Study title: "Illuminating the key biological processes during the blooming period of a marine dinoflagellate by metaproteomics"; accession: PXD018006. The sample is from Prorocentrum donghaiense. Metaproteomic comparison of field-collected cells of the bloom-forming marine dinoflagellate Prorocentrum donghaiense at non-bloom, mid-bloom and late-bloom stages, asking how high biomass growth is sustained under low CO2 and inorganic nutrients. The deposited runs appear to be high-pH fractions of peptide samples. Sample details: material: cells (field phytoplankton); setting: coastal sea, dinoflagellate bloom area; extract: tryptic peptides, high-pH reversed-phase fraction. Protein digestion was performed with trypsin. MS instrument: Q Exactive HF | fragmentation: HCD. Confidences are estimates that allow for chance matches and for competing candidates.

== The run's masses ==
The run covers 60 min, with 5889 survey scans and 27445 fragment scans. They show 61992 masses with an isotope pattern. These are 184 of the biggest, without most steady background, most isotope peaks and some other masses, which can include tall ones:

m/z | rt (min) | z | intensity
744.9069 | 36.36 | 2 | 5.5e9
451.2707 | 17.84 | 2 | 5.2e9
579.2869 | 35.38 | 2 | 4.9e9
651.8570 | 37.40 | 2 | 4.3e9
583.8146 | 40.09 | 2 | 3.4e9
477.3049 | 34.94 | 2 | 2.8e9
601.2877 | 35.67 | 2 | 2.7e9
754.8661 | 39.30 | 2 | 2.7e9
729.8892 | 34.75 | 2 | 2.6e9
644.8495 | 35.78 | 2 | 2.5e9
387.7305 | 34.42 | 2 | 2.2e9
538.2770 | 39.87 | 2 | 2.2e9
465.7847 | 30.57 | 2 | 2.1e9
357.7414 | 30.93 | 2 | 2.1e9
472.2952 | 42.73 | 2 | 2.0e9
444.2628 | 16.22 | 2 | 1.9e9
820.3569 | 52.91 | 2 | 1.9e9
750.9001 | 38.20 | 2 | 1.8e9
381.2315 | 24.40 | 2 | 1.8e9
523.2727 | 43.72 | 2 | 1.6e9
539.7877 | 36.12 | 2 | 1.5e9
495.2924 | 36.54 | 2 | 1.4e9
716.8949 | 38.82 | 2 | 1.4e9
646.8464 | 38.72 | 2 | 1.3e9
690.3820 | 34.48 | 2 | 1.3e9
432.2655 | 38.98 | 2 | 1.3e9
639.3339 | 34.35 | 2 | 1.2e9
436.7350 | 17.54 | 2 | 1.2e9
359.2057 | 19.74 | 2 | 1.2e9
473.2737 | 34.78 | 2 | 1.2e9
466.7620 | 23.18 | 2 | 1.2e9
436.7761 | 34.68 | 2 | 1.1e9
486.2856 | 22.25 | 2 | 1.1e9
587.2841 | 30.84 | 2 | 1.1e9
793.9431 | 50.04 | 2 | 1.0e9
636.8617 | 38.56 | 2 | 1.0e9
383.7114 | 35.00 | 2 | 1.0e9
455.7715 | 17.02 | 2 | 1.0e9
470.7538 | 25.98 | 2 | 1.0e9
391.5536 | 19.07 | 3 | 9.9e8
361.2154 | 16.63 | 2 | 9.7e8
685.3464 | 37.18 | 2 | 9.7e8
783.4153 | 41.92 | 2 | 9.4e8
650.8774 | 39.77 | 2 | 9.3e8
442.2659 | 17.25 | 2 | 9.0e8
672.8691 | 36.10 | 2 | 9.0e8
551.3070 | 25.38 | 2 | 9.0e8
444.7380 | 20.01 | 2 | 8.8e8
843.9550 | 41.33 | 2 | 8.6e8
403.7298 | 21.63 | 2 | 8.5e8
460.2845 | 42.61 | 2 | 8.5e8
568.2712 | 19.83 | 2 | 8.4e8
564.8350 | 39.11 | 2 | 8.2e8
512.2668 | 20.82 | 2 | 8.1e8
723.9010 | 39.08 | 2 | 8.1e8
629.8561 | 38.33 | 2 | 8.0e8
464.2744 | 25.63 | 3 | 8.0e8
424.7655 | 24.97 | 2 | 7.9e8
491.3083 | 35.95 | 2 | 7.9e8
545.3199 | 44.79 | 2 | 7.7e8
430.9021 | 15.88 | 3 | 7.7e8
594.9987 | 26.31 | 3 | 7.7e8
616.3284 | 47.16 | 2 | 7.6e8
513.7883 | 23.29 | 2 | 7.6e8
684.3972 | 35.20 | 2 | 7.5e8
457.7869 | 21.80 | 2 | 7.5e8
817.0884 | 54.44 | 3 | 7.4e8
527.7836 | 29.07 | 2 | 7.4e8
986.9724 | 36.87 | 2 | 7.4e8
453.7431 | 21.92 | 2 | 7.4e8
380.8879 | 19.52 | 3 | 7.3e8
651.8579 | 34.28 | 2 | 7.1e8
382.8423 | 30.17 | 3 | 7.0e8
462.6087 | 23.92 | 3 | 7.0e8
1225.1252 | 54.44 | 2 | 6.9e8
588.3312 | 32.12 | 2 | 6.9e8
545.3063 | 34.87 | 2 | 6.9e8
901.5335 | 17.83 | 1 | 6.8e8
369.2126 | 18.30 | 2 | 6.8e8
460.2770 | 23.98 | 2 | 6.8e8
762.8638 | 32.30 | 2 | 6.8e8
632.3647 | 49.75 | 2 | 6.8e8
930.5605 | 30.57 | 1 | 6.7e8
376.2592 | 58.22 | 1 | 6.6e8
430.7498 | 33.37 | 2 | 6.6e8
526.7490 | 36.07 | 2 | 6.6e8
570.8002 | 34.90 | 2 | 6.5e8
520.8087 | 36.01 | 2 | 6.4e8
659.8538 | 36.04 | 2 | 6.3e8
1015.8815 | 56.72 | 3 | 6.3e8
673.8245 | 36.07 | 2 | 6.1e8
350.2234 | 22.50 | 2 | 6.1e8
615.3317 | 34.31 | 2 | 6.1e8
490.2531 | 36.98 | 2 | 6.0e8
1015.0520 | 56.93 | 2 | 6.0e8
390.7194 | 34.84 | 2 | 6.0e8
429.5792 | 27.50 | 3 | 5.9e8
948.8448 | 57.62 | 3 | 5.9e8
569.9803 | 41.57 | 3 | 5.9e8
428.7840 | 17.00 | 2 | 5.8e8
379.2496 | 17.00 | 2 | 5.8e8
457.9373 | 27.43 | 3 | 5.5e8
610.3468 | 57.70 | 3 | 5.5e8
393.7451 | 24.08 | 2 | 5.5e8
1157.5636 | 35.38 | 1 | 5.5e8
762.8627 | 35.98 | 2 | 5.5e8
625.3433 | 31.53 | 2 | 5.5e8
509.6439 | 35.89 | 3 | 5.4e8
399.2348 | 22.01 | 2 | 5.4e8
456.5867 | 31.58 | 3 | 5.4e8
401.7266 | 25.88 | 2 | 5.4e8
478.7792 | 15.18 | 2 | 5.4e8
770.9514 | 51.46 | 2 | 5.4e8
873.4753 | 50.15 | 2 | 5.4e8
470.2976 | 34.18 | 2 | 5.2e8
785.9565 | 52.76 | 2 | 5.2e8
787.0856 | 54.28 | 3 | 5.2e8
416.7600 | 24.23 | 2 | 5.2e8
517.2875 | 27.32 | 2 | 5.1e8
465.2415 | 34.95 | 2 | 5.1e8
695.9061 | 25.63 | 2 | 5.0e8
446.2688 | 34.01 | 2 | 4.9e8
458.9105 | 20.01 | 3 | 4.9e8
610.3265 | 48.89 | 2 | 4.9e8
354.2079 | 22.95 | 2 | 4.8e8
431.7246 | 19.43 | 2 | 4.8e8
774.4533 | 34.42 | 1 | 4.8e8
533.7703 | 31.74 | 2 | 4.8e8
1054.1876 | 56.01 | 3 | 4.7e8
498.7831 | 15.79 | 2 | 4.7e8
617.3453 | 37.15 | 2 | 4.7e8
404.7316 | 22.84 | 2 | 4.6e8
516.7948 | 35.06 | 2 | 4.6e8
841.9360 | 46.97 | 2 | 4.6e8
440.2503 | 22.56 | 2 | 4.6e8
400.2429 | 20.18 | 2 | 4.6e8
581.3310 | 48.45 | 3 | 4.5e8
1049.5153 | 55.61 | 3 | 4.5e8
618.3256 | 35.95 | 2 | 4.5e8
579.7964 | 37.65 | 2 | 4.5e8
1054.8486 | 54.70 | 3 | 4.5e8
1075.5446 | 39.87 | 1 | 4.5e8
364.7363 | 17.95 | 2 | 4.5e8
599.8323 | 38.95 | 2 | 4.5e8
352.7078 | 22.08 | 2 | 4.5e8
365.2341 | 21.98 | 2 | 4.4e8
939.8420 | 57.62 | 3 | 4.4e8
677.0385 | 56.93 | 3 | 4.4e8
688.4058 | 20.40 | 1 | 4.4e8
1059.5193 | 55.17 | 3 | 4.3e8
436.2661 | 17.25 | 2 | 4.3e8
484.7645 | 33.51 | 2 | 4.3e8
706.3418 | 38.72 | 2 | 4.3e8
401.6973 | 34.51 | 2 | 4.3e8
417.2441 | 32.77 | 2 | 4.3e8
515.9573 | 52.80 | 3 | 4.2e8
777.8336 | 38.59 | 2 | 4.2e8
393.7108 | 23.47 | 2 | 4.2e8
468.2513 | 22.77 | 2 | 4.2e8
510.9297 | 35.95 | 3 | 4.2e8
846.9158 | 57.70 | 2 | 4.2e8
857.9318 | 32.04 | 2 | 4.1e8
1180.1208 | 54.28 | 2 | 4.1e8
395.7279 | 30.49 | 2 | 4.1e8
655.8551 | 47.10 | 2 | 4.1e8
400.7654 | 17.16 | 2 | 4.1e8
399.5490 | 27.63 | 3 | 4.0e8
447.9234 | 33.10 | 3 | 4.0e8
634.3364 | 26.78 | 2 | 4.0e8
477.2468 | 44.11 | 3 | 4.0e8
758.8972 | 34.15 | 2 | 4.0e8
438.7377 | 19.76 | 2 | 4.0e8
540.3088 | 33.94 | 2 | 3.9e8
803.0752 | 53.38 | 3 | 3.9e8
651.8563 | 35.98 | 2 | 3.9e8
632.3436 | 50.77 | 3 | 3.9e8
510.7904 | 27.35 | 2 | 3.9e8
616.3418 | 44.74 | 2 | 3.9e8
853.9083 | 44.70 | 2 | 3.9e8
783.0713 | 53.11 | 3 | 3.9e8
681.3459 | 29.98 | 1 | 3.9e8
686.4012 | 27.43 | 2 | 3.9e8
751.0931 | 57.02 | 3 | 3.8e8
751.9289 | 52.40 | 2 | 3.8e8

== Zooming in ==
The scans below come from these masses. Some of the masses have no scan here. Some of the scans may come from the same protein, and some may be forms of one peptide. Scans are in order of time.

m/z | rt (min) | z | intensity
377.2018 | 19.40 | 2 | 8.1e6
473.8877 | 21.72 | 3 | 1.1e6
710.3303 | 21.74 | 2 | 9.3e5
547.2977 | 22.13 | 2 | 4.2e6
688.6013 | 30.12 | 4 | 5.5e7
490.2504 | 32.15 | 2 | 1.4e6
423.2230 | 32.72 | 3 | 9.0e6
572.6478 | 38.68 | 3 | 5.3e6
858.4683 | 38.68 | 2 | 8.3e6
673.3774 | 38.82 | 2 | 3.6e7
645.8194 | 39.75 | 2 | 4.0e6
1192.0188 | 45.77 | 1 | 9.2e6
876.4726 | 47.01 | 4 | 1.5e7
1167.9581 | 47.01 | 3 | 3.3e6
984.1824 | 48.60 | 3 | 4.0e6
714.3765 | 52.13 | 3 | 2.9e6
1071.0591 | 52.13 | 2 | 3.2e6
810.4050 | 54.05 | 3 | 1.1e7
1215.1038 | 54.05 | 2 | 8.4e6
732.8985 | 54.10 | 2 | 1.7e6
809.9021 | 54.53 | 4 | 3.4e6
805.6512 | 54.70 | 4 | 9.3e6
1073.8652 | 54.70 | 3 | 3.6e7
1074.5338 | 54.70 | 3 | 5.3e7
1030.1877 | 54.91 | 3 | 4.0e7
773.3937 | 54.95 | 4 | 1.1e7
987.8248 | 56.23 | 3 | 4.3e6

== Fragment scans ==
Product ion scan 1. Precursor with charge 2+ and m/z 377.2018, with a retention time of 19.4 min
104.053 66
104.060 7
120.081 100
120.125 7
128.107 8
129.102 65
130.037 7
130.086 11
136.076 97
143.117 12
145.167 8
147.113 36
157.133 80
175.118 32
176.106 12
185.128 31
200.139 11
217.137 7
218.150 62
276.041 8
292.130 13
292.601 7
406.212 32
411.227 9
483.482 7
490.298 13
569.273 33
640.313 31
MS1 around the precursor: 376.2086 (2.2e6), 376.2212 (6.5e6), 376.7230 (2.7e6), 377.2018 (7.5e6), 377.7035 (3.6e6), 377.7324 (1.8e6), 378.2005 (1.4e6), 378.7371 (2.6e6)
Fragment matches: 147.113: y1 | 218.150: y2 | 406.212: y4 | 569.273: y5 | 640.313: y6 | 185.128: b2 | 129.102: y1-H2O | 130.086: y1-NH3 | 200.139: y2-H2O | 157.133: a2 | 292.130: int. AYG | 104.053: M immonium | 136.076: Y immonium
ID: LAYGMAK
Assignment confidence: good, 85%
Protein: 1,3-beta-glucan synthase (PCOR1329_LOCUS26114, A0ABN9S4M8, Prorocentrum cordatum)

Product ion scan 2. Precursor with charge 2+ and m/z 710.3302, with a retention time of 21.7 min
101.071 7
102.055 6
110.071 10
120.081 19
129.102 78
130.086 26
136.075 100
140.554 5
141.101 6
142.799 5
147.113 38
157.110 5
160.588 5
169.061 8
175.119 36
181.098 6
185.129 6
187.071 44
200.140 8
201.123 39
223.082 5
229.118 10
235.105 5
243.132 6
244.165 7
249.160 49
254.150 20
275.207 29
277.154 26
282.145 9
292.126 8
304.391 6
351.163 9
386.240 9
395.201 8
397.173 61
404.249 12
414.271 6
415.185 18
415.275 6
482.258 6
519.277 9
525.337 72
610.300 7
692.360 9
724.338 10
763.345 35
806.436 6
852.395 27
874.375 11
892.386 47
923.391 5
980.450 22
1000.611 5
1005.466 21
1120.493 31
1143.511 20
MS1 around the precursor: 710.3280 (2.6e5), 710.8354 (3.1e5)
Fragment matches: 147.113: y1 | 275.207: y2 | 404.249: y3 | 519.277: y4 | 763.345: y6 | 892.386: y7 | 1005.466: y8 | 1120.493: y9 | 187.071: b2 | 415.185: b4 | 129.102: y1-H2O | 130.086: y1-NH3 | 386.240: y3-H2O | 874.375: y7-H2O | 169.061: b2-H2O | 282.145: b3-H2O | 397.173: b4-H2O | 102.055: a1
ID: EGLDLEDEDEKK
Assignment confidence: firm, 99%
Protein: Histidine kinase/HSP90-like ATPase domain-containing protein (PCOR1329_LOCUS51559, A0ABN9UXP0, Prorocentrum cordatum)

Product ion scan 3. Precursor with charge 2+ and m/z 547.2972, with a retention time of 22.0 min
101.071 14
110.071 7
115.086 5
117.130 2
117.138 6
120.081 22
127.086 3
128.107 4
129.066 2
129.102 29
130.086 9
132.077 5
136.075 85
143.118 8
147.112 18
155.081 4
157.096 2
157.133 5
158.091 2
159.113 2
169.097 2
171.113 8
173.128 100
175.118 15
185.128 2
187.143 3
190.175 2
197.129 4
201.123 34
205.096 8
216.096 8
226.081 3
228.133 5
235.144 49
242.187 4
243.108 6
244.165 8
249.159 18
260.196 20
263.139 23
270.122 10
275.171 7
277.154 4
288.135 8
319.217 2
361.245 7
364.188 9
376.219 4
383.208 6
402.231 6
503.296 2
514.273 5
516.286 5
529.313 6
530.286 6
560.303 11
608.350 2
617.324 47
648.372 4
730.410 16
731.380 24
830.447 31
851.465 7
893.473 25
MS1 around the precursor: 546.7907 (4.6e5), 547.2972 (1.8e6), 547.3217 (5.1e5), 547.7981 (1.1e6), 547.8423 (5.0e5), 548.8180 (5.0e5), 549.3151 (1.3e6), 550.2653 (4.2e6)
Fragment matches: 147.112: y1 | 275.171: y3 | 376.219: y4 | 560.303: y6 | 617.324: y7 | 730.410: y8 | 893.473: y9 | 201.123: b2 | 364.188: b3 | 129.102: y1-H2O | 130.086: y1-NH3 | 516.286: b5-H2O | 173.128: a2 | 101.071: int. GA-CO | 127.086: int. GP-CO | 129.066: int. GA | 143.118: int. LG-CO | 155.081: int. GP | 171.113: int. LG | 235.144: int. VY-CO | 249.159: int. YL-CO | 263.139: int. VY | 277.154: int. YL | 136.075: Y immonium
ID: TVYLGPSTGAK
Assignment confidence: firm, 99%
Protein: ATP-dependent transporter ycf16 (PCOR1329_LOCUS19260, A0ABN9RBB1, Prorocentrum cordatum)

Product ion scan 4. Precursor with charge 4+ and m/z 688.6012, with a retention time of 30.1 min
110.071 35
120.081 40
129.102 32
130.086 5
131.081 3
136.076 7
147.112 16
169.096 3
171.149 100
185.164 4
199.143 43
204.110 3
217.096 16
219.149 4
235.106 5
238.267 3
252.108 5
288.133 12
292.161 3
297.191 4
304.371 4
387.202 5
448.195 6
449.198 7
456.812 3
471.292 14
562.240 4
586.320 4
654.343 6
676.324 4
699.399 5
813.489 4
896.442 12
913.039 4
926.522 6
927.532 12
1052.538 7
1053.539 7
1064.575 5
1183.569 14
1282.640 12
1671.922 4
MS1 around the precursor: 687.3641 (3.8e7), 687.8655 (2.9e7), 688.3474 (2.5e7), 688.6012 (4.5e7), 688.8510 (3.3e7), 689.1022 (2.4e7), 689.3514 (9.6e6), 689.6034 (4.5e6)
Fragment matches: none
ID: no reliable match
A peptide near this m/z would explain some peaks: FYHNIIDGPAVK (2+), giving 147.112: y1 | 448.195: b3 | 471.292: y5 | 562.240: b4 | 586.320: y6 | 699.399: y7

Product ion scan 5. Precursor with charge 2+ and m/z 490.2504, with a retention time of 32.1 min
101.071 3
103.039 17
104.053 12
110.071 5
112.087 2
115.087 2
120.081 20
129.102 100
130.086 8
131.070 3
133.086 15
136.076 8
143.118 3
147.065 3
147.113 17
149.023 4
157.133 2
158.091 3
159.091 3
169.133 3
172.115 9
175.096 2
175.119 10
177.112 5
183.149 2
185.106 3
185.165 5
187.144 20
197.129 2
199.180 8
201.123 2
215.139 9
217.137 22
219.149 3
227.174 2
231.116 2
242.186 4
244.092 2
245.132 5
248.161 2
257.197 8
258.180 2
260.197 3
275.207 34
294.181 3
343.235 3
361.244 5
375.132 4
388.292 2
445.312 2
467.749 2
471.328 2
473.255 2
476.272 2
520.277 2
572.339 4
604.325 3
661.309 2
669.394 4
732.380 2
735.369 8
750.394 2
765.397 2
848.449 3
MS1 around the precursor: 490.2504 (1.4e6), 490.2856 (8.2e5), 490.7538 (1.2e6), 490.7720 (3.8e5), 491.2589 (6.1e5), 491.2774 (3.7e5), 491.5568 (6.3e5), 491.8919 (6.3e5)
Fragment matches: 147.113: y1 | 248.161: y2 | 361.244: y3 | 476.272: y4 | 604.325: y5 | 735.369: y6 | 848.449: y7 | 245.132: b2 | 129.102: y1-H2O | 130.086: y1-NH3 | 343.235: y3-H2O | 217.137: a2 | 375.132: int. MQD | 101.071: Q immonium | 104.053: M immonium
ID: MLMQDLTK
Assignment confidence: firm, 99%
Protein: Selenoprotein O (PCOR1329_LOCUS41542, A0ABN9TR72, Prorocentrum cordatum)

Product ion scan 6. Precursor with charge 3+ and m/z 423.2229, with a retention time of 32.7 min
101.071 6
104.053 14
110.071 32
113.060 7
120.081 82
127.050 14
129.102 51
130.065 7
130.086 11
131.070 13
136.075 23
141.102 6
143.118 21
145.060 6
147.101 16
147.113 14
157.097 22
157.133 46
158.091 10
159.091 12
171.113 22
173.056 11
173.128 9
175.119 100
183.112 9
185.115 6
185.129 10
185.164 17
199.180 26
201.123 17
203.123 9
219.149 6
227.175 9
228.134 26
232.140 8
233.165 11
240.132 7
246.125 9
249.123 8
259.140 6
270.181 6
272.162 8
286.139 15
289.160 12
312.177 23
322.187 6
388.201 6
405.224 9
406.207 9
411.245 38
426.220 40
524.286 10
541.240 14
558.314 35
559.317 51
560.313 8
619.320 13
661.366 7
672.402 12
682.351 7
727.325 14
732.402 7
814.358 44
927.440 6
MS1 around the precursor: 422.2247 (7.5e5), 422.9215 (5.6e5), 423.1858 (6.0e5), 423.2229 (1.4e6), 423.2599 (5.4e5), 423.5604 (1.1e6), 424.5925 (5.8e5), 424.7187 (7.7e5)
Fragment matches: 175.119: y1 | 232.140: y2 | 289.160: y3 | 426.220: y4 | 727.325: y6 | 814.358: y7 | 927.440: y8 | 171.113: b2 | 270.181: b3 | 158.091: y1-NH3 | 143.118: a2 | 228.134: int. GVA | 272.162: int. AIS | 110.071: H immonium | 159.091: W immonium
ID: LGVAISWDHGGR
Assignment confidence: firm, 99%
Protein: TerD domain-containing protein (PCOR1329_LOCUS6857, A0ABN9Q1C4, Prorocentrum cordatum)

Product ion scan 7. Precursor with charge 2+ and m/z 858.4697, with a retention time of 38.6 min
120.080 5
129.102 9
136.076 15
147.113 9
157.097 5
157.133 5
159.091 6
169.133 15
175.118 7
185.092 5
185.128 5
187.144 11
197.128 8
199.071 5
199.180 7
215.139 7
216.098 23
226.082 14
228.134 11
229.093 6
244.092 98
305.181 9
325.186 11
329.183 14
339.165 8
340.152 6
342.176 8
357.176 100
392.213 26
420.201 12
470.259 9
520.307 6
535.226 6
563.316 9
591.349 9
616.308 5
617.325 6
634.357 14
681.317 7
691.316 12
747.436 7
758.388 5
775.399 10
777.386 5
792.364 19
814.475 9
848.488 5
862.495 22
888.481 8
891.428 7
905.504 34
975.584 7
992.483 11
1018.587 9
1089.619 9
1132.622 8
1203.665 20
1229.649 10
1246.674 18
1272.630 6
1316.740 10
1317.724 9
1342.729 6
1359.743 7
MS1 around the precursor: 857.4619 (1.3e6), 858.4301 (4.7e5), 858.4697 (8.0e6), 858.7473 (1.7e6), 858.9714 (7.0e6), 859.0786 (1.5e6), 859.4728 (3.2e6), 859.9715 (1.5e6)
Fragment matches: 147.113: y1 | 305.181: y3 | 392.213: y4 | 563.316: y5 | 634.357: y6 | 747.436: y7 | 848.488: y8 | 905.504: y9 | 1018.587: y10 | 1132.622: y11 | 1246.674: y12 | 244.092: b2 | 357.176: b3 | 470.259: b4 | 129.102: y1-H2O | 617.325: y6-NH3 | 888.481: y9-NH3 | 1229.649: y12-NH3 | 1342.729: y13-NH3 | 226.082: b2-H2O | 339.165: b3-H2O | 340.152: b3-NH3 | 681.317: b6-NH3 | 216.098: a2 | 329.183: a3 | 157.133: int. IA-CO | 185.128: int. IA | 187.144: int. TI-CO | 197.128: int. TI-H2O | 215.139: int. TI | 228.134: int. IN | 229.093: int. NN | 342.176: int. INN
ID: NELINNLGTIAK(carb)SGTK
Assignment confidence: good, 90%
Protein: Histidine kinase/HSP90-like ATPase domain-containing protein (PCOR1329_LOCUS51559, A0ABN9UXP0, Prorocentrum cordatum)

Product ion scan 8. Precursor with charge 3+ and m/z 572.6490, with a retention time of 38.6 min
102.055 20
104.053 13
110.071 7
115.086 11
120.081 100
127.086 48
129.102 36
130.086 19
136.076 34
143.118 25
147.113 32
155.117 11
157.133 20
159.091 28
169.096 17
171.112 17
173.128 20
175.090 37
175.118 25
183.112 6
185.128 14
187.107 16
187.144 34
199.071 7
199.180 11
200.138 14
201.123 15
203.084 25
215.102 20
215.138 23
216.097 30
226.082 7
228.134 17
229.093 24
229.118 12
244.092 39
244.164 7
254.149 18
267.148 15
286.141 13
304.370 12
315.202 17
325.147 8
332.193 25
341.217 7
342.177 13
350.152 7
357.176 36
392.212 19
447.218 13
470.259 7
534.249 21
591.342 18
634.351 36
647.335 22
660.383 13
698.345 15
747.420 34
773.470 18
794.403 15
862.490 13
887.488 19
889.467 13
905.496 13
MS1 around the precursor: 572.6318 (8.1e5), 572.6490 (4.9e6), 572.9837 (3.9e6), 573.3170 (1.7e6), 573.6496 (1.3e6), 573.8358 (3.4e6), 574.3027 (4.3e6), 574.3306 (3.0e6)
The same neutral mass as scan 7, in a different charge state and at about the same time. Shared peaks include scan 7's b2, b3, b4, y1, y4, y6 and y9.
Fragment matches: 147.113: y1 | 392.212: y4 | 634.351: y6 | 905.496: y9 | 244.092: b2 | 357.176: b3 | 470.259: b4 | 698.345: b6 | 129.102: y1-H2O | 130.086: y1-NH3 | 887.488: y9-H2O | 226.082: b2-H2O | 794.403: b7-NH3 | 216.097: a2 | 341.217: int. LIN | 342.177: int. INN | 102.055: E immonium
ID: NELINNLGTIAK(carb)SGTK
Assignment confidence: good, 90%
Protein: Histidine kinase/HSP90-like ATPase domain-containing protein (PCOR1329_LOCUS51559, A0ABN9UXP0, Prorocentrum cordatum)

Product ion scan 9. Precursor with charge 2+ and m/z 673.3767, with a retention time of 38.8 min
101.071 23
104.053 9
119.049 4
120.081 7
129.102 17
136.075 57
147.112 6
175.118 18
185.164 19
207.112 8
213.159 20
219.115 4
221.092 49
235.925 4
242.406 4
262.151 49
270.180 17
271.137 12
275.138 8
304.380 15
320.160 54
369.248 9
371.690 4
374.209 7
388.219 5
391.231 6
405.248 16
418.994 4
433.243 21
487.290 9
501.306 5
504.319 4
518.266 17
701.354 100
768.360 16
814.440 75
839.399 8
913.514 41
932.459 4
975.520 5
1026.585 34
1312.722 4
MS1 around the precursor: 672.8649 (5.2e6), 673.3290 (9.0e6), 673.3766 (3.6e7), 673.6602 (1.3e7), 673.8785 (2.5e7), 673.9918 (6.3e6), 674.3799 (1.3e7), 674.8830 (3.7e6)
Fragment matches: 175.118: y1 | 262.151: y2 | 701.354: y6 | 814.440: y7 | 913.514: y8 | 1026.585: y9 | 221.092: b2 | 320.160: b3 | 433.243: b4 | 405.248: a4 | 185.164: int. VL-CO | 213.159: int. VL | 270.180: int. GVL | 369.248: int. GVLV | 101.071: Q immonium | 136.075: Y immonium
ID: YGVLVLPVQDSR
Assignment confidence: firm, 99%
Protein: V-type proton ATPase subunit a (PCOR1329_LOCUS44305, A0ABN9U1B6, Prorocentrum cordatum)

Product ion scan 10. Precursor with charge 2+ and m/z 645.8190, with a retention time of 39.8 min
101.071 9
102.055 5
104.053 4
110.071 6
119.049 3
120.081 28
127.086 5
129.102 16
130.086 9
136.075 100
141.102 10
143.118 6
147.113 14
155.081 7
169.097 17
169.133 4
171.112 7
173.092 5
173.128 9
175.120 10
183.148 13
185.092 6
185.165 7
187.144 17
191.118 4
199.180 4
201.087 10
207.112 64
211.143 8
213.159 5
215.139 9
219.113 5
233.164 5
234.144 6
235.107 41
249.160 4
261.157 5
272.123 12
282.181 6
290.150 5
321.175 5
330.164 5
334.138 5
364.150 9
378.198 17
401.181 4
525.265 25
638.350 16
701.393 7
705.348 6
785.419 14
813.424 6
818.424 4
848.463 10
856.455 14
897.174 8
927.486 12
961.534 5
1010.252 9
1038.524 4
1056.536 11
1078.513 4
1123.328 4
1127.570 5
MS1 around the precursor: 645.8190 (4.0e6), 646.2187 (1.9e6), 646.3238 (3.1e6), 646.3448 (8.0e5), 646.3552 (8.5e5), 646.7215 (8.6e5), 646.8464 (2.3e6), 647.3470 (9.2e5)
Fragment matches: 147.113: y1 | 234.144: y2 | 321.175: y3 | 378.198: y4 | 525.265: y5 | 638.350: y6 | 785.419: y7 | 856.455: y8 | 927.486: y9 | 1056.536: y10 | 1127.570: y11 | 235.107: b2 | 364.150: b3 | 129.102: y1-H2O | 130.086: y1-NH3 | 1038.524: y10-H2O | 207.112: a2 | 173.092: int. AE-CO | 191.118: int. AF-CO | 201.087: int. AE | 219.113: int. AF | 233.164: int. FL-CO | 261.157: int. FL | 272.123: int. AEA | 290.150: int. AAF | 102.055: E immonium | 120.081: F immonium | 136.075: Y immonium
ID: YAEAAFLFGSSK
Assignment confidence: firm, 99%
Protein: Uncharacterized protein (PCOR1329_LOCUS79607, A0ABN9XUZ9, Prorocentrum cordatum)

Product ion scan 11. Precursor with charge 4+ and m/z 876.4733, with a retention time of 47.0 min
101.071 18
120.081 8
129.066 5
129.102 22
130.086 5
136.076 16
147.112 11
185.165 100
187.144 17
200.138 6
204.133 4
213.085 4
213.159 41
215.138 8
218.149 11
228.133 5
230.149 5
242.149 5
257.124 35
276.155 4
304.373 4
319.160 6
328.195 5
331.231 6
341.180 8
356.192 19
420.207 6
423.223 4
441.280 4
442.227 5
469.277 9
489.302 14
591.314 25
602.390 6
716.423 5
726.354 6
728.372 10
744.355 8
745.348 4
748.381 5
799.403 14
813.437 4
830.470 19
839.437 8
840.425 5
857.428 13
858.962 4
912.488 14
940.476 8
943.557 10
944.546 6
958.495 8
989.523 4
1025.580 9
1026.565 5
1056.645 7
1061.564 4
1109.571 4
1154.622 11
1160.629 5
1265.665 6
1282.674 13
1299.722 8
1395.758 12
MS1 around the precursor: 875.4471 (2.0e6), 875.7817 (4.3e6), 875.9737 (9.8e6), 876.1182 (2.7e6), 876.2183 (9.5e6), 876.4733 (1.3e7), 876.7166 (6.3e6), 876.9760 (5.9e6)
Fragment matches: 147.112: y1 | 218.149: y2 | 331.231: y3 | 489.302: y5 | 602.390: y6 | 716.423: y7 | 830.470: y8 | 943.557: y9 | 1056.645: y10 | 1299.722: y12 | 858.962: y16 2+ | 1109.571: y21 2+ | 213.159: b2 | 129.102: y1-H2O | 130.086: y1-NH3 | 200.138: y2-H2O | 813.437: y8-NH3 | 799.403: b15-NH3 2+ | 185.165: a2 | 187.144: int. TI-CO | 213.085: int. PD | 215.138: int. TI | 228.133: int. IN | 230.149: int. KT | 341.180: int. PDK | 442.227: int. PDKT
ID: IVPDKTNSTITIEDSGIGMTKNELINNLGTIAK with an M+2 precursor
Assignment confidence: good, 85%
Protein: Histidine kinase/HSP90-like ATPase domain-containing protein (PCOR1329_LOCUS51559, A0ABN9UXP0, Prorocentrum cordatum)

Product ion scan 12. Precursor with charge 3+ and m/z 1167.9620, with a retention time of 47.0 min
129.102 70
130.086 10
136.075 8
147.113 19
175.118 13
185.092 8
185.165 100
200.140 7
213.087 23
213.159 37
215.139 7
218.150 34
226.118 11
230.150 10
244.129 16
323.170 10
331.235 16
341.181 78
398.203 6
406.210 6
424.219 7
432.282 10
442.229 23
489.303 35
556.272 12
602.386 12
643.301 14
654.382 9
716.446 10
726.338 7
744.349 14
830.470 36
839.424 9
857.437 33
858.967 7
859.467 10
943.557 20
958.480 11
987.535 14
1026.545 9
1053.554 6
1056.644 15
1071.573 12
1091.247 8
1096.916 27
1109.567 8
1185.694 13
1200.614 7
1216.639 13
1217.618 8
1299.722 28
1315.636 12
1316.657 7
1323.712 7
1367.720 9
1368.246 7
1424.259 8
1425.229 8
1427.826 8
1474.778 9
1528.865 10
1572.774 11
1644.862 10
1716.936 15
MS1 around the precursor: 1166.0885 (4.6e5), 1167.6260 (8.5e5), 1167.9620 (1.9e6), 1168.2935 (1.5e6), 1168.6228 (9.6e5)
Fragment matches: 147.113: y1 | 218.150: y2 | 331.235: y3 | 432.282: y4 | 489.303: y5 | 602.386: y6 | 830.470: y8 | 943.557: y9 | 1056.644: y10 | 1185.694: y11 | 1299.722: y12 | 1427.826: y13 | 1528.865: y14 | 1716.936: y16 | 858.967: y16 2+ | 987.535: y19 2+ | 1109.567: y21 2+ | 1216.639: y23 2+ | 1323.712: y25 2+ | 1424.259: y27 2+ | 1474.778: y28 2+ | 1644.862: y31 2+ | 213.159: b2 | 654.382: b6 | 129.102: y1-H2O | 130.086: y1-NH3 | 200.140: y2-H2O | 185.165: a2 | 185.092: int. PD-CO | 213.087: int. PD | 215.139: int. TI | 230.150: int. KT | 244.129: int. DK | 341.181: int. PDK | 442.229: int. PDKT | 556.272: int. PDKTN | 643.301: int. PDKTNS | 859.467: y16 2+ M+1
ID: IVPDKTNSTITIEDSGIGMTKNELINNLGTIAK with an M+1 precursor
Assignment confidence: firm, 99%
Protein: Histidine kinase/HSP90-like ATPase domain-containing protein (PCOR1329_LOCUS51559, A0ABN9UXP0, Prorocentrum cordatum)

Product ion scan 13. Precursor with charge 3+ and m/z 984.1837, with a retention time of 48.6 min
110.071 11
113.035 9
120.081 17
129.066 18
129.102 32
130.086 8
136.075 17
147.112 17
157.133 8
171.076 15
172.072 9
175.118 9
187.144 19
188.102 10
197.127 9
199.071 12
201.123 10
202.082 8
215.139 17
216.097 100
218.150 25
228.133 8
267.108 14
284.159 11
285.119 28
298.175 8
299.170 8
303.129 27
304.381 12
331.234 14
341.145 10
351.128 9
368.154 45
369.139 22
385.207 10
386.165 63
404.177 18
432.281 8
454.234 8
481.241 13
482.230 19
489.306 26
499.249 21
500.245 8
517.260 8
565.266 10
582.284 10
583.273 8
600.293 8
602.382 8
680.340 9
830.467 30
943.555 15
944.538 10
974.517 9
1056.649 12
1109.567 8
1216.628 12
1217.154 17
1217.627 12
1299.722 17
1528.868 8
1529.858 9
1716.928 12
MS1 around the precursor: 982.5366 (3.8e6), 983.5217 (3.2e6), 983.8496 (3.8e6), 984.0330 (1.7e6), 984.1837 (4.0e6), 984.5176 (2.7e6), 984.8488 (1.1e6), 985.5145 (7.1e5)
Fragment matches: 147.112: y1 | 218.150: y2 | 331.234: y3 | 432.281: y4 | 489.306: y5 | 602.382: y6 | 830.467: y8 | 943.555: y9 | 1056.649: y10 | 1299.722: y12 | 1528.868: y14 | 1716.928: y16 | 1109.567: y21 2+ | 1216.628: y23 2+ | 216.097: b2 | 303.129: b3 | 404.177: b4 | 517.260: b5 | 129.102: y1-H2O | 130.086: y1-NH3 | 201.123: y2-NH3 | 199.071: b2-NH3 | 285.119: b3-H2O | 386.165: b4-H2O | 499.249: b5-H2O | 600.293: b6-H2O | 188.102: a2 | 187.144: int. TI-CO | 197.127: int. TI-H2O | 202.082: int. NS | 215.139: int. TI | 228.133: int. IN | 1529.858: y14 M+1
ID: TNSTITIEDSGIGMTKNELINNLGTIAK with an M+2 precursor
Assignment confidence: firm, 99%
Protein: Histidine kinase/HSP90-like ATPase domain-containing protein (PCOR1329_LOCUS51559, A0ABN9UXP0, Prorocentrum cordatum)

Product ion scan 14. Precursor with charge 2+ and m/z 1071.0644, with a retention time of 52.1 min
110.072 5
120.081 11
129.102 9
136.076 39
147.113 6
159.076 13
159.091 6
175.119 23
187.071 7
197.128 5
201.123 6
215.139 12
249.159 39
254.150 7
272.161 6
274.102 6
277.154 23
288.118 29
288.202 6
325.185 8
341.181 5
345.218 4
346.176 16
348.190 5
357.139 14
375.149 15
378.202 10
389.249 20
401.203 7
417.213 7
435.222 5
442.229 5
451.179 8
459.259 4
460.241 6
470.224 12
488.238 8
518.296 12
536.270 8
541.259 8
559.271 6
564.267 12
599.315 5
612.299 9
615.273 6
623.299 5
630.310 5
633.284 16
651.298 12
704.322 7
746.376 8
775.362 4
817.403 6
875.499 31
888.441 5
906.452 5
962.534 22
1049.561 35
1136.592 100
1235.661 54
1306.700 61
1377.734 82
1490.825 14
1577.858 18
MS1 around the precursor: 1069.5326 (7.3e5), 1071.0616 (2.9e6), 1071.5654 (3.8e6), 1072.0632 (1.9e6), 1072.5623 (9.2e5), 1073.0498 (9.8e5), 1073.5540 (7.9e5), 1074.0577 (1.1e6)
Fragment matches: 175.119: y1 | 288.202: y2 | 389.249: y3 | 518.296: y4 | 875.499: y7 | 962.534: y8 | 1049.561: y9 | 1136.592: y10 | 1235.661: y11 | 1306.700: y12 | 1377.734: y13 | 1490.825: y14 | 1577.858: y15 | 277.154: b2 | 378.202: b3 | 435.222: b4 | 564.267: b5 | 651.298: b6 | 906.452: b9 | 417.213: b4-H2O | 633.284: b6-H2O | 746.376: b7-H2O | 817.403: b8-H2O | 888.441: b9-H2O | 249.159: a2 | 536.270: a5 | 623.299: a6 | 159.076: int. TG | 187.071: int. GE | 197.128: int. IT-H2O | 201.123: int. SI | 215.139: int. IT | 254.150: int. ITG-H2O | 272.161: int. ITG | 274.102: int. GES | 288.118: int. TGE | 375.149: int. TGES | 401.203: int. ITGE | 120.081: F immonium | 136.076: Y immonium
ID: YITGESIAAVSSSPFLETLR
Assignment confidence: firm, 99%
Protein: Histidine kinase/HSP90-like ATPase domain-containing protein (PCOR1329_LOCUS51559, A0ABN9UXP0, Prorocentrum cordatum)

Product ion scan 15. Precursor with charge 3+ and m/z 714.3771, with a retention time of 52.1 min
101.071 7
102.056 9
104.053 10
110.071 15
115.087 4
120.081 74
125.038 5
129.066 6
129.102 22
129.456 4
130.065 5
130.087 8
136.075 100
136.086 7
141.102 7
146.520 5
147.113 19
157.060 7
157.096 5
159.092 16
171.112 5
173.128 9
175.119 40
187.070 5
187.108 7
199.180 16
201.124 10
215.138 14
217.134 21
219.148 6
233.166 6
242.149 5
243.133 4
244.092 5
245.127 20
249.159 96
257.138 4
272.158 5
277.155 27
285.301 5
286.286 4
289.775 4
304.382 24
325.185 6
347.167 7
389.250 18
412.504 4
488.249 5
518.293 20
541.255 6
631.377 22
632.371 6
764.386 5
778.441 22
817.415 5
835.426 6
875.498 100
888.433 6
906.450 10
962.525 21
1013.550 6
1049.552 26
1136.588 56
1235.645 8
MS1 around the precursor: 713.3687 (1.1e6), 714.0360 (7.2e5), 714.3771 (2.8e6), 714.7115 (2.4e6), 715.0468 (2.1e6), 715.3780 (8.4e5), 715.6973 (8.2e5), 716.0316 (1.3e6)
Same neutral mass as scan 14, at another charge and at about the same time. Shared peaks include scan 14's y1, y3, y4, y7, y8, y9, y10 and y11.
Fragment matches: 175.119: y1 | 389.250: y3 | 518.293: y4 | 631.377: y5 | 778.441: y6 | 875.498: y7 | 962.525: y8 | 1049.552: y9 | 1136.588: y10 | 1235.645: y11 | 277.155: b2 | 764.386: b7 | 835.426: b8 | 906.450: b9 | 817.415: b8-H2O | 888.433: b9-H2O | 249.159: a2 | 171.112: int. AV | 173.128: int. SI-CO | 187.070: int. GE | 187.108: int. VS | 201.124: int. SI | 215.138: int. IT | 217.134: int. PF-CO | 242.149: int. AAV | 243.133: int. LE | 245.127: int. PF | 272.158: int. ITG | 102.056: E immonium | 120.081: F immonium | 136.075: Y immonium
ID: YITGESIAAVSSSPFLETLR
Assignment confidence: firm, 99%
Protein: Histidine kinase/HSP90-like ATPase domain-containing protein (PCOR1329_LOCUS51559, A0ABN9UXP0, Prorocentrum cordatum)

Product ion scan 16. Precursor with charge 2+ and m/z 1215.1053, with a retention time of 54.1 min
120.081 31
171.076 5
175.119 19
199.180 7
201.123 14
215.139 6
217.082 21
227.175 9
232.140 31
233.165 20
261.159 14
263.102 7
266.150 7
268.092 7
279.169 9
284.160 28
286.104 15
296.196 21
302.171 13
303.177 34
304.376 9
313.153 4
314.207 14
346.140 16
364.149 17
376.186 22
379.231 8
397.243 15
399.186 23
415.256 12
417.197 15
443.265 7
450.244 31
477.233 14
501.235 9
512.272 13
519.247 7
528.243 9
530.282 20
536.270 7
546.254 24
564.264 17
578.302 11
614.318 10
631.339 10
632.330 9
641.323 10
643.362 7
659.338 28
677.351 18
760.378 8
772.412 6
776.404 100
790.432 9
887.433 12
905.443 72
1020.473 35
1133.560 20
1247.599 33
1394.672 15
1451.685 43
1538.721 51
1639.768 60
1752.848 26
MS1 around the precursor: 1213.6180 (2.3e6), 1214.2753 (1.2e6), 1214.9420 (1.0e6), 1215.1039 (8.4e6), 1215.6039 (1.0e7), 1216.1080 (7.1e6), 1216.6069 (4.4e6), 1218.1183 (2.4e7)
Fragment matches: 175.119: y1 | 232.140: y2 | 303.177: y3 | 450.244: y4 | 578.302: y5 | 776.404: y7 | 905.443: y8 | 1020.473: y9 | 1133.560: y10 | 1247.599: y11 | 1394.672: y12 | 1451.685: y13 | 1538.721: y14 | 1639.768: y15 | 1752.848: y16 | 261.159: b2 | 376.186: b3 | 477.233: b4 | 564.264: b5 | 677.351: b6 | 790.432: b7 | 887.433: y8-H2O | 546.254: b5-H2O | 659.338: b6-H2O | 233.165: a2 | 536.270: a5 | 199.180: int. LL-CO | 201.123: int. SL | 215.139: int. LT | 217.082: int. DT | 227.175: int. LL | 263.102: int. FD | 284.160: int. TSL-H2O | 296.196: int. SLL-H2O | 302.171: int. TSL | 314.207: int. SLL | 346.140: int. FDT-H2O | 364.149: int. FDT | 415.256: int. TSLL | 417.197: int. DTSL | 120.081: F immonium
ID: LFDTSLLTSGFNLDEPTQFAGR
Assignment confidence: firm, 99%
Protein: Histidine kinase/HSP90-like ATPase domain-containing protein (PCOR1329_LOCUS51559, A0ABN9UXP0, Prorocentrum cordatum)

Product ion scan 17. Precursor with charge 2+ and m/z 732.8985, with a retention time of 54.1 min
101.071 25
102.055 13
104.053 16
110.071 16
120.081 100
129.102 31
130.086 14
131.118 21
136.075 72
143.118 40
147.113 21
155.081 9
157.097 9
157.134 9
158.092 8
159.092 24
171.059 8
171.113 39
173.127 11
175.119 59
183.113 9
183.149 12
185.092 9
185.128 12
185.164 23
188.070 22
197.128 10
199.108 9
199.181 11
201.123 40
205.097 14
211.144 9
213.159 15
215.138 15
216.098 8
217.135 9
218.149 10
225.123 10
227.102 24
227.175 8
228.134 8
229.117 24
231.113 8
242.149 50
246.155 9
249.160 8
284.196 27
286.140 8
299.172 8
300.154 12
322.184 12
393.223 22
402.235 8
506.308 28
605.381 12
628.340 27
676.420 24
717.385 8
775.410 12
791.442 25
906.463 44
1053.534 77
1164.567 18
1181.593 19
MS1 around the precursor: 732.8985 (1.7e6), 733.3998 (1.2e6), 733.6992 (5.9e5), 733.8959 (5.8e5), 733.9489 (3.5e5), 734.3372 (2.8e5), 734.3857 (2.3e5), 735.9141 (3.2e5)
Fragment matches: 175.119: y1 | 322.184: y2 | 393.223: y3 | 506.308: y4 | 605.381: y5 | 676.420: y6 | 791.442: y7 | 906.463: y8 | 1053.534: y9 | 1181.593: y10 | 171.113: b2 | 284.196: b3 | 158.092: y1-NH3 | 1164.567: y10-NH3 | 143.118: a2 | 157.134: int. LA-CO | 185.128: int. LA | 185.164: int. VL-CO | 199.181: int. LL-CO | 213.159: int. VL | 227.175: int. LL | 242.149: int. LQ | 286.140: int. DAV | 101.071: Q immonium | 120.081: F immonium
ID: GLLQFDDAVLAFR
Assignment confidence: firm, 99%
Protein: Uncharacterized protein (PCOR1329_LOCUS20324, A0ABN9RIW6, Prorocentrum cordatum)

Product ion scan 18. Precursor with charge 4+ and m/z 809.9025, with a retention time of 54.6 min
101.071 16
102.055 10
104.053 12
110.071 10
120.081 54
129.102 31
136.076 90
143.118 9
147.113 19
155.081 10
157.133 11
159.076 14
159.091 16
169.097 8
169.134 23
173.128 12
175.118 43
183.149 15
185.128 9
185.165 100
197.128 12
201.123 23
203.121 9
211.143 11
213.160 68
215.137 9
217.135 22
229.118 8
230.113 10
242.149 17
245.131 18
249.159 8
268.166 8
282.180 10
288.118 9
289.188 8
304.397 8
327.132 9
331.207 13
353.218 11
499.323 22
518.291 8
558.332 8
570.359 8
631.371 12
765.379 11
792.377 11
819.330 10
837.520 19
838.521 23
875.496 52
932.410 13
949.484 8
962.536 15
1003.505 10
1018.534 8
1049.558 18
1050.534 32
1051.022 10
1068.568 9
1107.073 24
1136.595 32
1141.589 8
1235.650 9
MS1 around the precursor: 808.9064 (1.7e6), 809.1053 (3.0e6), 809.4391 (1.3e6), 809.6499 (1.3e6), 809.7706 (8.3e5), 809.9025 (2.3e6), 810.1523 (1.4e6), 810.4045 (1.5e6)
Fragment matches: 175.118: y1 | 518.291: y4 | 631.371: y5 | 875.496: y7 | 962.536: y8 | 1049.558: y9 | 1136.595: y10 | 1235.650: y11 | 819.330: b7 | 932.410: b8 | 242.149: int. AAV | 288.118: int. TGE | 101.071: Q immonium | 102.055: E immonium | 104.053: M immonium | 120.081: F immonium | 136.076: Y immonium
ID: M(ox)KEGQNDIYYITGESIAAVSSSPFLETLR with an M+1 precursor
Assignment confidence: good, 90%
Protein: Histidine kinase/HSP90-like ATPase domain-containing protein (PCOR1329_LOCUS51559, A0ABN9UXP0, Prorocentrum cordatum)

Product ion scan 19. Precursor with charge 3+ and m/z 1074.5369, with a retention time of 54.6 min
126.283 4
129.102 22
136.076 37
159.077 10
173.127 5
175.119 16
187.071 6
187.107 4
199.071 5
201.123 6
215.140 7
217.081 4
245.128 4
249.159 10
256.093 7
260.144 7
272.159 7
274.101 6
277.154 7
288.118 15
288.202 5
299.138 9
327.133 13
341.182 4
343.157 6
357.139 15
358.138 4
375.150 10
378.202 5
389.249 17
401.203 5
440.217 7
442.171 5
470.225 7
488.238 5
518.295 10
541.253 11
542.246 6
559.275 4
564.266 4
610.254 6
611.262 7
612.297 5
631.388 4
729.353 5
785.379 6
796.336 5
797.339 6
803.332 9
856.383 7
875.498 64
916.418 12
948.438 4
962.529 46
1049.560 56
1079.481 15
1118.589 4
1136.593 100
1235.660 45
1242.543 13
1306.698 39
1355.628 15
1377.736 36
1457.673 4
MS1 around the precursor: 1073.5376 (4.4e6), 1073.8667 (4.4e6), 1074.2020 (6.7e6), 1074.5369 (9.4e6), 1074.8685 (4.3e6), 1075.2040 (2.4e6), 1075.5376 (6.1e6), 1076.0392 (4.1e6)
Fragment matches: 175.119: y1 | 288.202: y2 | 389.249: y3 | 518.295: y4 | 875.498: y7 | 962.529: y8 | 1049.560: y9 | 1136.593: y10 | 1235.660: y11 | 1306.698: y12 | 1377.736: y13 | 260.144: b2 | 803.332: b7 | 916.418: b8 | 1079.481: b9 | 1242.543: b10 | 1355.628: b11 | 1118.589: y10-H2O | 856.383: b15-H2O 2+ | 948.438: b17-H2O 2+ | 159.077: int. TG | 173.127: int. SI-CO | 187.071: int. EG | 187.107: int. VS | 199.071: int. ES-H2O | 201.123: int. SI | 215.140: int. IT | 217.081: int. ES | 245.128: int. PF | 249.159: int. IY-CO | 256.093: int. GES-H2O | 272.159: int. ITG | 274.101: int. GES | 277.154: int. IY | 288.118: int. TGE | 299.138: int. YY-CO | 327.133: int. YY | 375.150: int. TGES | 378.202: int. YIT | 401.203: int. ITGE | 440.217: int. IYY | 136.076: Y immonium
ID: MKEGQNDIYYITGESIAAVSSSPFLETLR with an M+2 precursor
Assignment confidence: firm, 99%
Protein: Histidine kinase/HSP90-like ATPase domain-containing protein (PCOR1329_LOCUS51559, A0ABN9UXP0, Prorocentrum cordatum)

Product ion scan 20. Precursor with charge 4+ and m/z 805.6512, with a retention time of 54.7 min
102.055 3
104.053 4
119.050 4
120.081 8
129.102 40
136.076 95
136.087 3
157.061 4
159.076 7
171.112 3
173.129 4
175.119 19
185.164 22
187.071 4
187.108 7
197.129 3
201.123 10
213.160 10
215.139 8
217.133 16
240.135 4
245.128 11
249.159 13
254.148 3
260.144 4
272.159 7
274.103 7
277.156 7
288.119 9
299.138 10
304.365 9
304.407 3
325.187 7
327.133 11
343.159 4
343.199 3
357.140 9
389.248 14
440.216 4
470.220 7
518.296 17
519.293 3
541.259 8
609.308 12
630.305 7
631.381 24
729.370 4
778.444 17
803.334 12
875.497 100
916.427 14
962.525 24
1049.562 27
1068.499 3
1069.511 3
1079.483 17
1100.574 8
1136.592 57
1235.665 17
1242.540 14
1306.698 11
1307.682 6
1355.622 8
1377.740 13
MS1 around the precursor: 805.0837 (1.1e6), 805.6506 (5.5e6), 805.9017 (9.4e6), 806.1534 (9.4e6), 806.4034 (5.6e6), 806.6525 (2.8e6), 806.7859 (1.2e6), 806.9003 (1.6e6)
Relative to scan 14, the neutral mass is about 1078.46 Da heavier. The peaks in common include that scan's y4, y7, y8, y9, y10, y11, y12 and y13. Shifted by that mass: that scan's b2 to 1355.622 (b11 here).
Fragment matches: 175.119: y1 | 389.248: y3 | 518.296: y4 | 631.381: y5 | 778.444: y6 | 875.497: y7 | 962.525: y8 | 1049.562: y9 | 1136.592: y10 | 1235.665: y11 | 1306.698: y12 | 1377.740: y13 | 260.144: b2 | 803.334: b7 | 916.427: b8 | 1079.483: b9 | 1242.540: b10 | 1355.622: b11 | 159.076: int. TG | 171.112: int. AV | 173.129: int. SI-CO | 187.071: int. EG | 187.108: int. VS | 197.129: int. IT-H2O | 201.123: int. SI | 215.139: int. IT | 217.133: int. PF-CO | 245.128: int. PF | 249.159: int. IY-CO | 254.148: int. ITG-H2O | 272.159: int. ITG | 274.103: int. GES | 277.156: int. IY | 288.119: int. TGE | 299.138: int. YY-CO | 327.133: int. YY | 343.159: int. NDI | 343.199: int. SIAA | 440.216: int. IYY | 102.055: E immonium | 104.053: M immonium | 120.081: F immonium | 136.076: Y immonium
ID: MKEGQNDIYYITGESIAAVSSSPFLETLR
Assignment confidence: firm, 99%
Protein: Histidine kinase/HSP90-like ATPase domain-containing protein (PCOR1329_LOCUS51559, A0ABN9UXP0, Prorocentrum cordatum)

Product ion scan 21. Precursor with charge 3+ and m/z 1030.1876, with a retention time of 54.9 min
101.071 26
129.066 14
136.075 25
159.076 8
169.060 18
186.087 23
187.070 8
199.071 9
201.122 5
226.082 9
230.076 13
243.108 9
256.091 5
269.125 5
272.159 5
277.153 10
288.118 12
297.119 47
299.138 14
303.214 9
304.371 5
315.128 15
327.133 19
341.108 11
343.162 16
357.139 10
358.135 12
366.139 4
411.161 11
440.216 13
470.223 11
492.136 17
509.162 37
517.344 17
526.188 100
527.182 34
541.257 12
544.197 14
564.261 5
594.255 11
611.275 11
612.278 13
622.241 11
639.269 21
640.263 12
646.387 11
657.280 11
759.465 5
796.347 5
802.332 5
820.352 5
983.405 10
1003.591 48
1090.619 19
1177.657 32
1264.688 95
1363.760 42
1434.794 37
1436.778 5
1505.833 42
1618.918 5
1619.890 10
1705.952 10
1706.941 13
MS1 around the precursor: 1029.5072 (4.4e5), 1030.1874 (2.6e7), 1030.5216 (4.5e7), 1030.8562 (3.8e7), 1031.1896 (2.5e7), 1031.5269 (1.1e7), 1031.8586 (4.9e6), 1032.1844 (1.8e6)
Fragment matches: 303.214: y2 | 517.344: y4 | 646.387: y5 | 759.465: y6 | 1003.591: y8 | 1090.619: y9 | 1177.657: y10 | 1264.688: y11 | 1363.760: y12 | 1434.794: y13 | 1505.833: y14 | 1618.918: y15 | 1705.952: y16 | 187.070: b2 | 315.128: b3 | 544.197: b5 | 657.280: b6 | 820.352: b7 | 983.405: b8 | 169.060: b2-H2O | 297.119: b3-H2O | 411.161: b4-H2O | 526.188: b5-H2O | 527.182: b5-NH3 | 639.269: b6-H2O | 640.263: b6-NH3 | 802.332: b7-H2O | 159.076: a2 | 186.087: int. GQ | 201.122: int. SI | 230.076: int. ND | 243.108: int. QN | 272.159: int. ITG | 277.153: int. IY | 288.118: int. TGE | 299.138: int. YY-CO | 327.133: int. YY | 343.162: int. NDI | 358.135: int. QND | 440.216: int. IYY | 101.071: Q immonium | 136.075: Y immonium | 1706.941: y16 M+1
ID: EGQNDIYYITGESIAAVSSSPFLETLRK
Assignment confidence: firm, 99%
Protein: Histidine kinase/HSP90-like ATPase domain-containing protein (PCOR1329_LOCUS51559, A0ABN9UXP0, Prorocentrum cordatum)

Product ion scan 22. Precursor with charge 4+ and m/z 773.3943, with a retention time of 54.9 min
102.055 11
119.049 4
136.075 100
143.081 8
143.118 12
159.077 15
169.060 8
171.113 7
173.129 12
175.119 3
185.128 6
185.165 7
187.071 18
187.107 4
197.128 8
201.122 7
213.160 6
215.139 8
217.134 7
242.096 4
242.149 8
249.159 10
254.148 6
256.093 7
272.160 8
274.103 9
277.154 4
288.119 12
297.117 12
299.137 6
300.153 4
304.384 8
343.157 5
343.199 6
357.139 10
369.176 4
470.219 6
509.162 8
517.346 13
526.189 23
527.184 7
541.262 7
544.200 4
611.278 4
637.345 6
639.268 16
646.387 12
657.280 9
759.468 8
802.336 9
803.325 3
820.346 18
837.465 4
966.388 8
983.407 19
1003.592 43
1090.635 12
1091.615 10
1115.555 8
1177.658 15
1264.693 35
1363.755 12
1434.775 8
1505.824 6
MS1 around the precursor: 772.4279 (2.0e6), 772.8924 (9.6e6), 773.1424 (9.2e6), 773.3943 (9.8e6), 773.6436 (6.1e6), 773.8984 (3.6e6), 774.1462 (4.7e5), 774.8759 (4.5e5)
Fragment matches: 517.346: y4 | 646.387: y5 | 759.468: y6 | 1003.592: y8 | 1090.635: y9 | 1177.658: y10 | 1264.693: y11 | 1363.755: y12 | 1434.775: y13 | 1505.824: y14 | 187.071: b2 | 544.200: b5 | 657.280: b6 | 820.346: b7 | 983.407: b8 | 169.060: b2-H2O | 297.117: b3-H2O | 526.189: b5-H2O | 639.268: b6-H2O | 802.336: b7-H2O | 803.325: b7-NH3 | 966.388: b8-NH3 | 102.055: a1 | 159.077: a2 | 143.081: int. AA | 143.118: int. AV-CO | 171.113: int. AV | 173.129: int. SI-CO | 185.128: int. IA | 187.107: int. VS | 197.128: int. IT-H2O | 201.122: int. SI | 215.139: int. IT | 242.149: int. AAV | 249.159: int. IY-CO | 254.148: int. ITG-H2O | 256.093: int. GES-H2O | 272.160: int. ITG | 274.103: int. GES | 277.154: int. IY | 288.119: int. TGE | 343.199: int. SIAA | 541.262: int. YYIT | 136.075: Y immonium
ID: EGQNDIYYITGESIAAVSSSPFLETLRK with an M+2 precursor
Assignment confidence: firm, 99%
Protein: Histidine kinase/HSP90-like ATPase domain-containing protein (PCOR1329_LOCUS51559, A0ABN9UXP0, Prorocentrum cordatum)

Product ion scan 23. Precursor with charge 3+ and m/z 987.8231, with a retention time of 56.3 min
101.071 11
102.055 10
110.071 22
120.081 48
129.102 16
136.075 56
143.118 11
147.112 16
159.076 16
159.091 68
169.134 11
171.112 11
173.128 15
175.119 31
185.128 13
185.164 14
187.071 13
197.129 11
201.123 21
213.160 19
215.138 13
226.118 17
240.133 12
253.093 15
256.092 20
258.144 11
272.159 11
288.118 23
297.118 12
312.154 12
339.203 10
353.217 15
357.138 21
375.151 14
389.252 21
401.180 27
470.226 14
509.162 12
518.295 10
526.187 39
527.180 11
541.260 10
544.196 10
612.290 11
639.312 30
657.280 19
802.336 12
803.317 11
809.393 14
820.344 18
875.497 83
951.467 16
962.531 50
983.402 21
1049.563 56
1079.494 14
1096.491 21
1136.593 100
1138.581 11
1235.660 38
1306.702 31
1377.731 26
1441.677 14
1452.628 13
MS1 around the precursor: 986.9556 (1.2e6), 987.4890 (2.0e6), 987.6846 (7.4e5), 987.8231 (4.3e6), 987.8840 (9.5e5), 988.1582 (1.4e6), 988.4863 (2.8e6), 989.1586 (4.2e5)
Fragment matches: 175.119: y1 | 389.252: y3 | 518.295: y4 | 875.497: y7 | 962.531: y8 | 1049.563: y9 | 1136.593: y10 | 1235.660: y11 | 1306.702: y12 | 1377.731: y13 | 187.071: b2 | 544.196: b5 | 657.280: b6 | 820.344: b7 | 983.402: b8 | 1096.491: b9 | 297.118: b3-H2O | 526.187: b5-H2O | 527.180: b5-NH3 | 802.336: b7-H2O | 803.317: b7-NH3 | 1452.628: b13-H2O | 102.055: a1 | 159.076: a2 | 143.118: int. AV-CO | 171.112: int. AV | 173.128: int. SI-CO | 185.128: int. IA | 197.129: int. IT-H2O | 201.123: int. SI | 215.138: int. IT | 240.133: int. AVS-H2O | 258.144: int. AVS | 272.159: int. ITG | 288.118: int. TGE | 375.151: int. TGES | 101.071: Q immonium | 120.081: F immonium | 136.075: Y immonium
ID: EGQNDIYYITGESIAAVSSSPFLETLR with an M+1 precursor
Assignment confidence: firm, 99%
Protein: Histidine kinase/HSP90-like ATPase domain-containing protein (PCOR1329_LOCUS51559, A0ABN9UXP0, Prorocentrum cordatum)

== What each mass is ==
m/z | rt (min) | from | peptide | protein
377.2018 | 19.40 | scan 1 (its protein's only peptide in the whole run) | LAYGMAK | 1,3-beta-glucan synthase (A0ABN9S4M8) (rests on one peptide)
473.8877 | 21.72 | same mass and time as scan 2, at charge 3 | EGLDLEDEDEKK | Histidine kinase/HSP90-like ATPase domain-containing protein (A0ABN9UXP0)
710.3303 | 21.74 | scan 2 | EGLDLEDEDEKK | Histidine kinase/HSP90-like ATPase domain-containing protein (A0ABN9UXP0)
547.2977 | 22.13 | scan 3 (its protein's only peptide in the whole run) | TVYLGPSTGAK | ATP-dependent transporter ycf16 (A0ABN9RBB1) (rests on one peptide)
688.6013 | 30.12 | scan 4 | unknown | -
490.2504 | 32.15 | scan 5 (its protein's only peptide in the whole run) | MLMQDLTK | Selenoprotein O (A0ABN9TR72) (rests on one peptide)
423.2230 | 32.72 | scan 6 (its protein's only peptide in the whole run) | LGVAISWDHGGR | TerD domain-containing protein (A0ABN9Q1C4) (rests on one peptide)
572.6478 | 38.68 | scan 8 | NELINNLGTIAK(carb)SGTK | Histidine kinase/HSP90-like ATPase domain-containing protein (A0ABN9UXP0)
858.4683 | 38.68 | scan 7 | NELINNLGTIAK(carb)SGTK | Histidine kinase/HSP90-like ATPase domain-containing protein (A0ABN9UXP0)
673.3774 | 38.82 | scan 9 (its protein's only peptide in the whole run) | YGVLVLPVQDSR | V-type proton ATPase subunit a (A0ABN9U1B6) (rests on one peptide)
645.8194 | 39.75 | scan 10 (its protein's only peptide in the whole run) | YAEAAFLFGSSK | Uncharacterized protein (A0ABN9XUZ9) (rests on one peptide)
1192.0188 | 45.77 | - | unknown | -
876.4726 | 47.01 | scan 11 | IVPDKTNSTITIEDSGIGMTKNELINNLGTIAK with an M+2 precursor | Histidine kinase/HSP90-like ATPase domain-containing protein (A0ABN9UXP0)
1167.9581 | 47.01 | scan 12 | IVPDKTNSTITIEDSGIGMTKNELINNLGTIAK with an M+1 precursor | Histidine kinase/HSP90-like ATPase domain-containing protein (A0ABN9UXP0)
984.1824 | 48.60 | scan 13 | TNSTITIEDSGIGMTKNELINNLGTIAK with an M+2 precursor | Histidine kinase/HSP90-like ATPase domain-containing protein (A0ABN9UXP0)
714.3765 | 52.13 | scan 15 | YITGESIAAVSSSPFLETLR | Histidine kinase/HSP90-like ATPase domain-containing protein (A0ABN9UXP0)
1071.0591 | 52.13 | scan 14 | YITGESIAAVSSSPFLETLR | Histidine kinase/HSP90-like ATPase domain-containing protein (A0ABN9UXP0)
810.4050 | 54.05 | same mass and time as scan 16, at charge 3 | LFDTSLLTSGFNLDEPTQFAGR | Histidine kinase/HSP90-like ATPase domain-containing protein (A0ABN9UXP0)
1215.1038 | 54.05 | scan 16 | LFDTSLLTSGFNLDEPTQFAGR | Histidine kinase/HSP90-like ATPase domain-containing protein (A0ABN9UXP0)
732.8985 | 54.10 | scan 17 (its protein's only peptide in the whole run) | GLLQFDDAVLAFR | Uncharacterized protein (A0ABN9RIW6) (rests on one peptide)
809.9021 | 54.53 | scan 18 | M(ox)KEGQNDIYYITGESIAAVSSSPFLETLR with an M+1 precursor | Histidine kinase/HSP90-like ATPase domain-containing protein (A0ABN9UXP0)
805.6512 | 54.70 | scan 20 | MKEGQNDIYYITGESIAAVSSSPFLETLR | Histidine kinase/HSP90-like ATPase domain-containing protein (A0ABN9UXP0)
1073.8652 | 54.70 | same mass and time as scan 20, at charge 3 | MKEGQNDIYYITGESIAAVSSSPFLETLR | Histidine kinase/HSP90-like ATPase domain-containing protein (A0ABN9UXP0)
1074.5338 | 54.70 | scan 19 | MKEGQNDIYYITGESIAAVSSSPFLETLR with an M+2 precursor | Histidine kinase/HSP90-like ATPase domain-containing protein (A0ABN9UXP0)
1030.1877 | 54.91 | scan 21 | EGQNDIYYITGESIAAVSSSPFLETLRK | Histidine kinase/HSP90-like ATPase domain-containing protein (A0ABN9UXP0)
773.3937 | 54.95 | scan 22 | EGQNDIYYITGESIAAVSSSPFLETLRK with an M+2 precursor | Histidine kinase/HSP90-like ATPase domain-containing protein (A0ABN9UXP0)
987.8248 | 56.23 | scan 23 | EGQNDIYYITGESIAAVSSSPFLETLR with an M+1 precursor | Histidine kinase/HSP90-like ATPase domain-containing protein (A0ABN9UXP0)

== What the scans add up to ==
- Scans 2, 7, 8, 11, 12, 13, 14, 15, 16, 18, 19, 20, 21, 22 and 23: 9 peptides of Histidine kinase/HSP90-like ATPase domain-containing protein (PCOR1329_LOCUS51559, A0ABN9UXP0, Prorocentrum cordatum). These scans cover residues 65-101, 463-492, 526-537 and 644-665 of its 709 residues.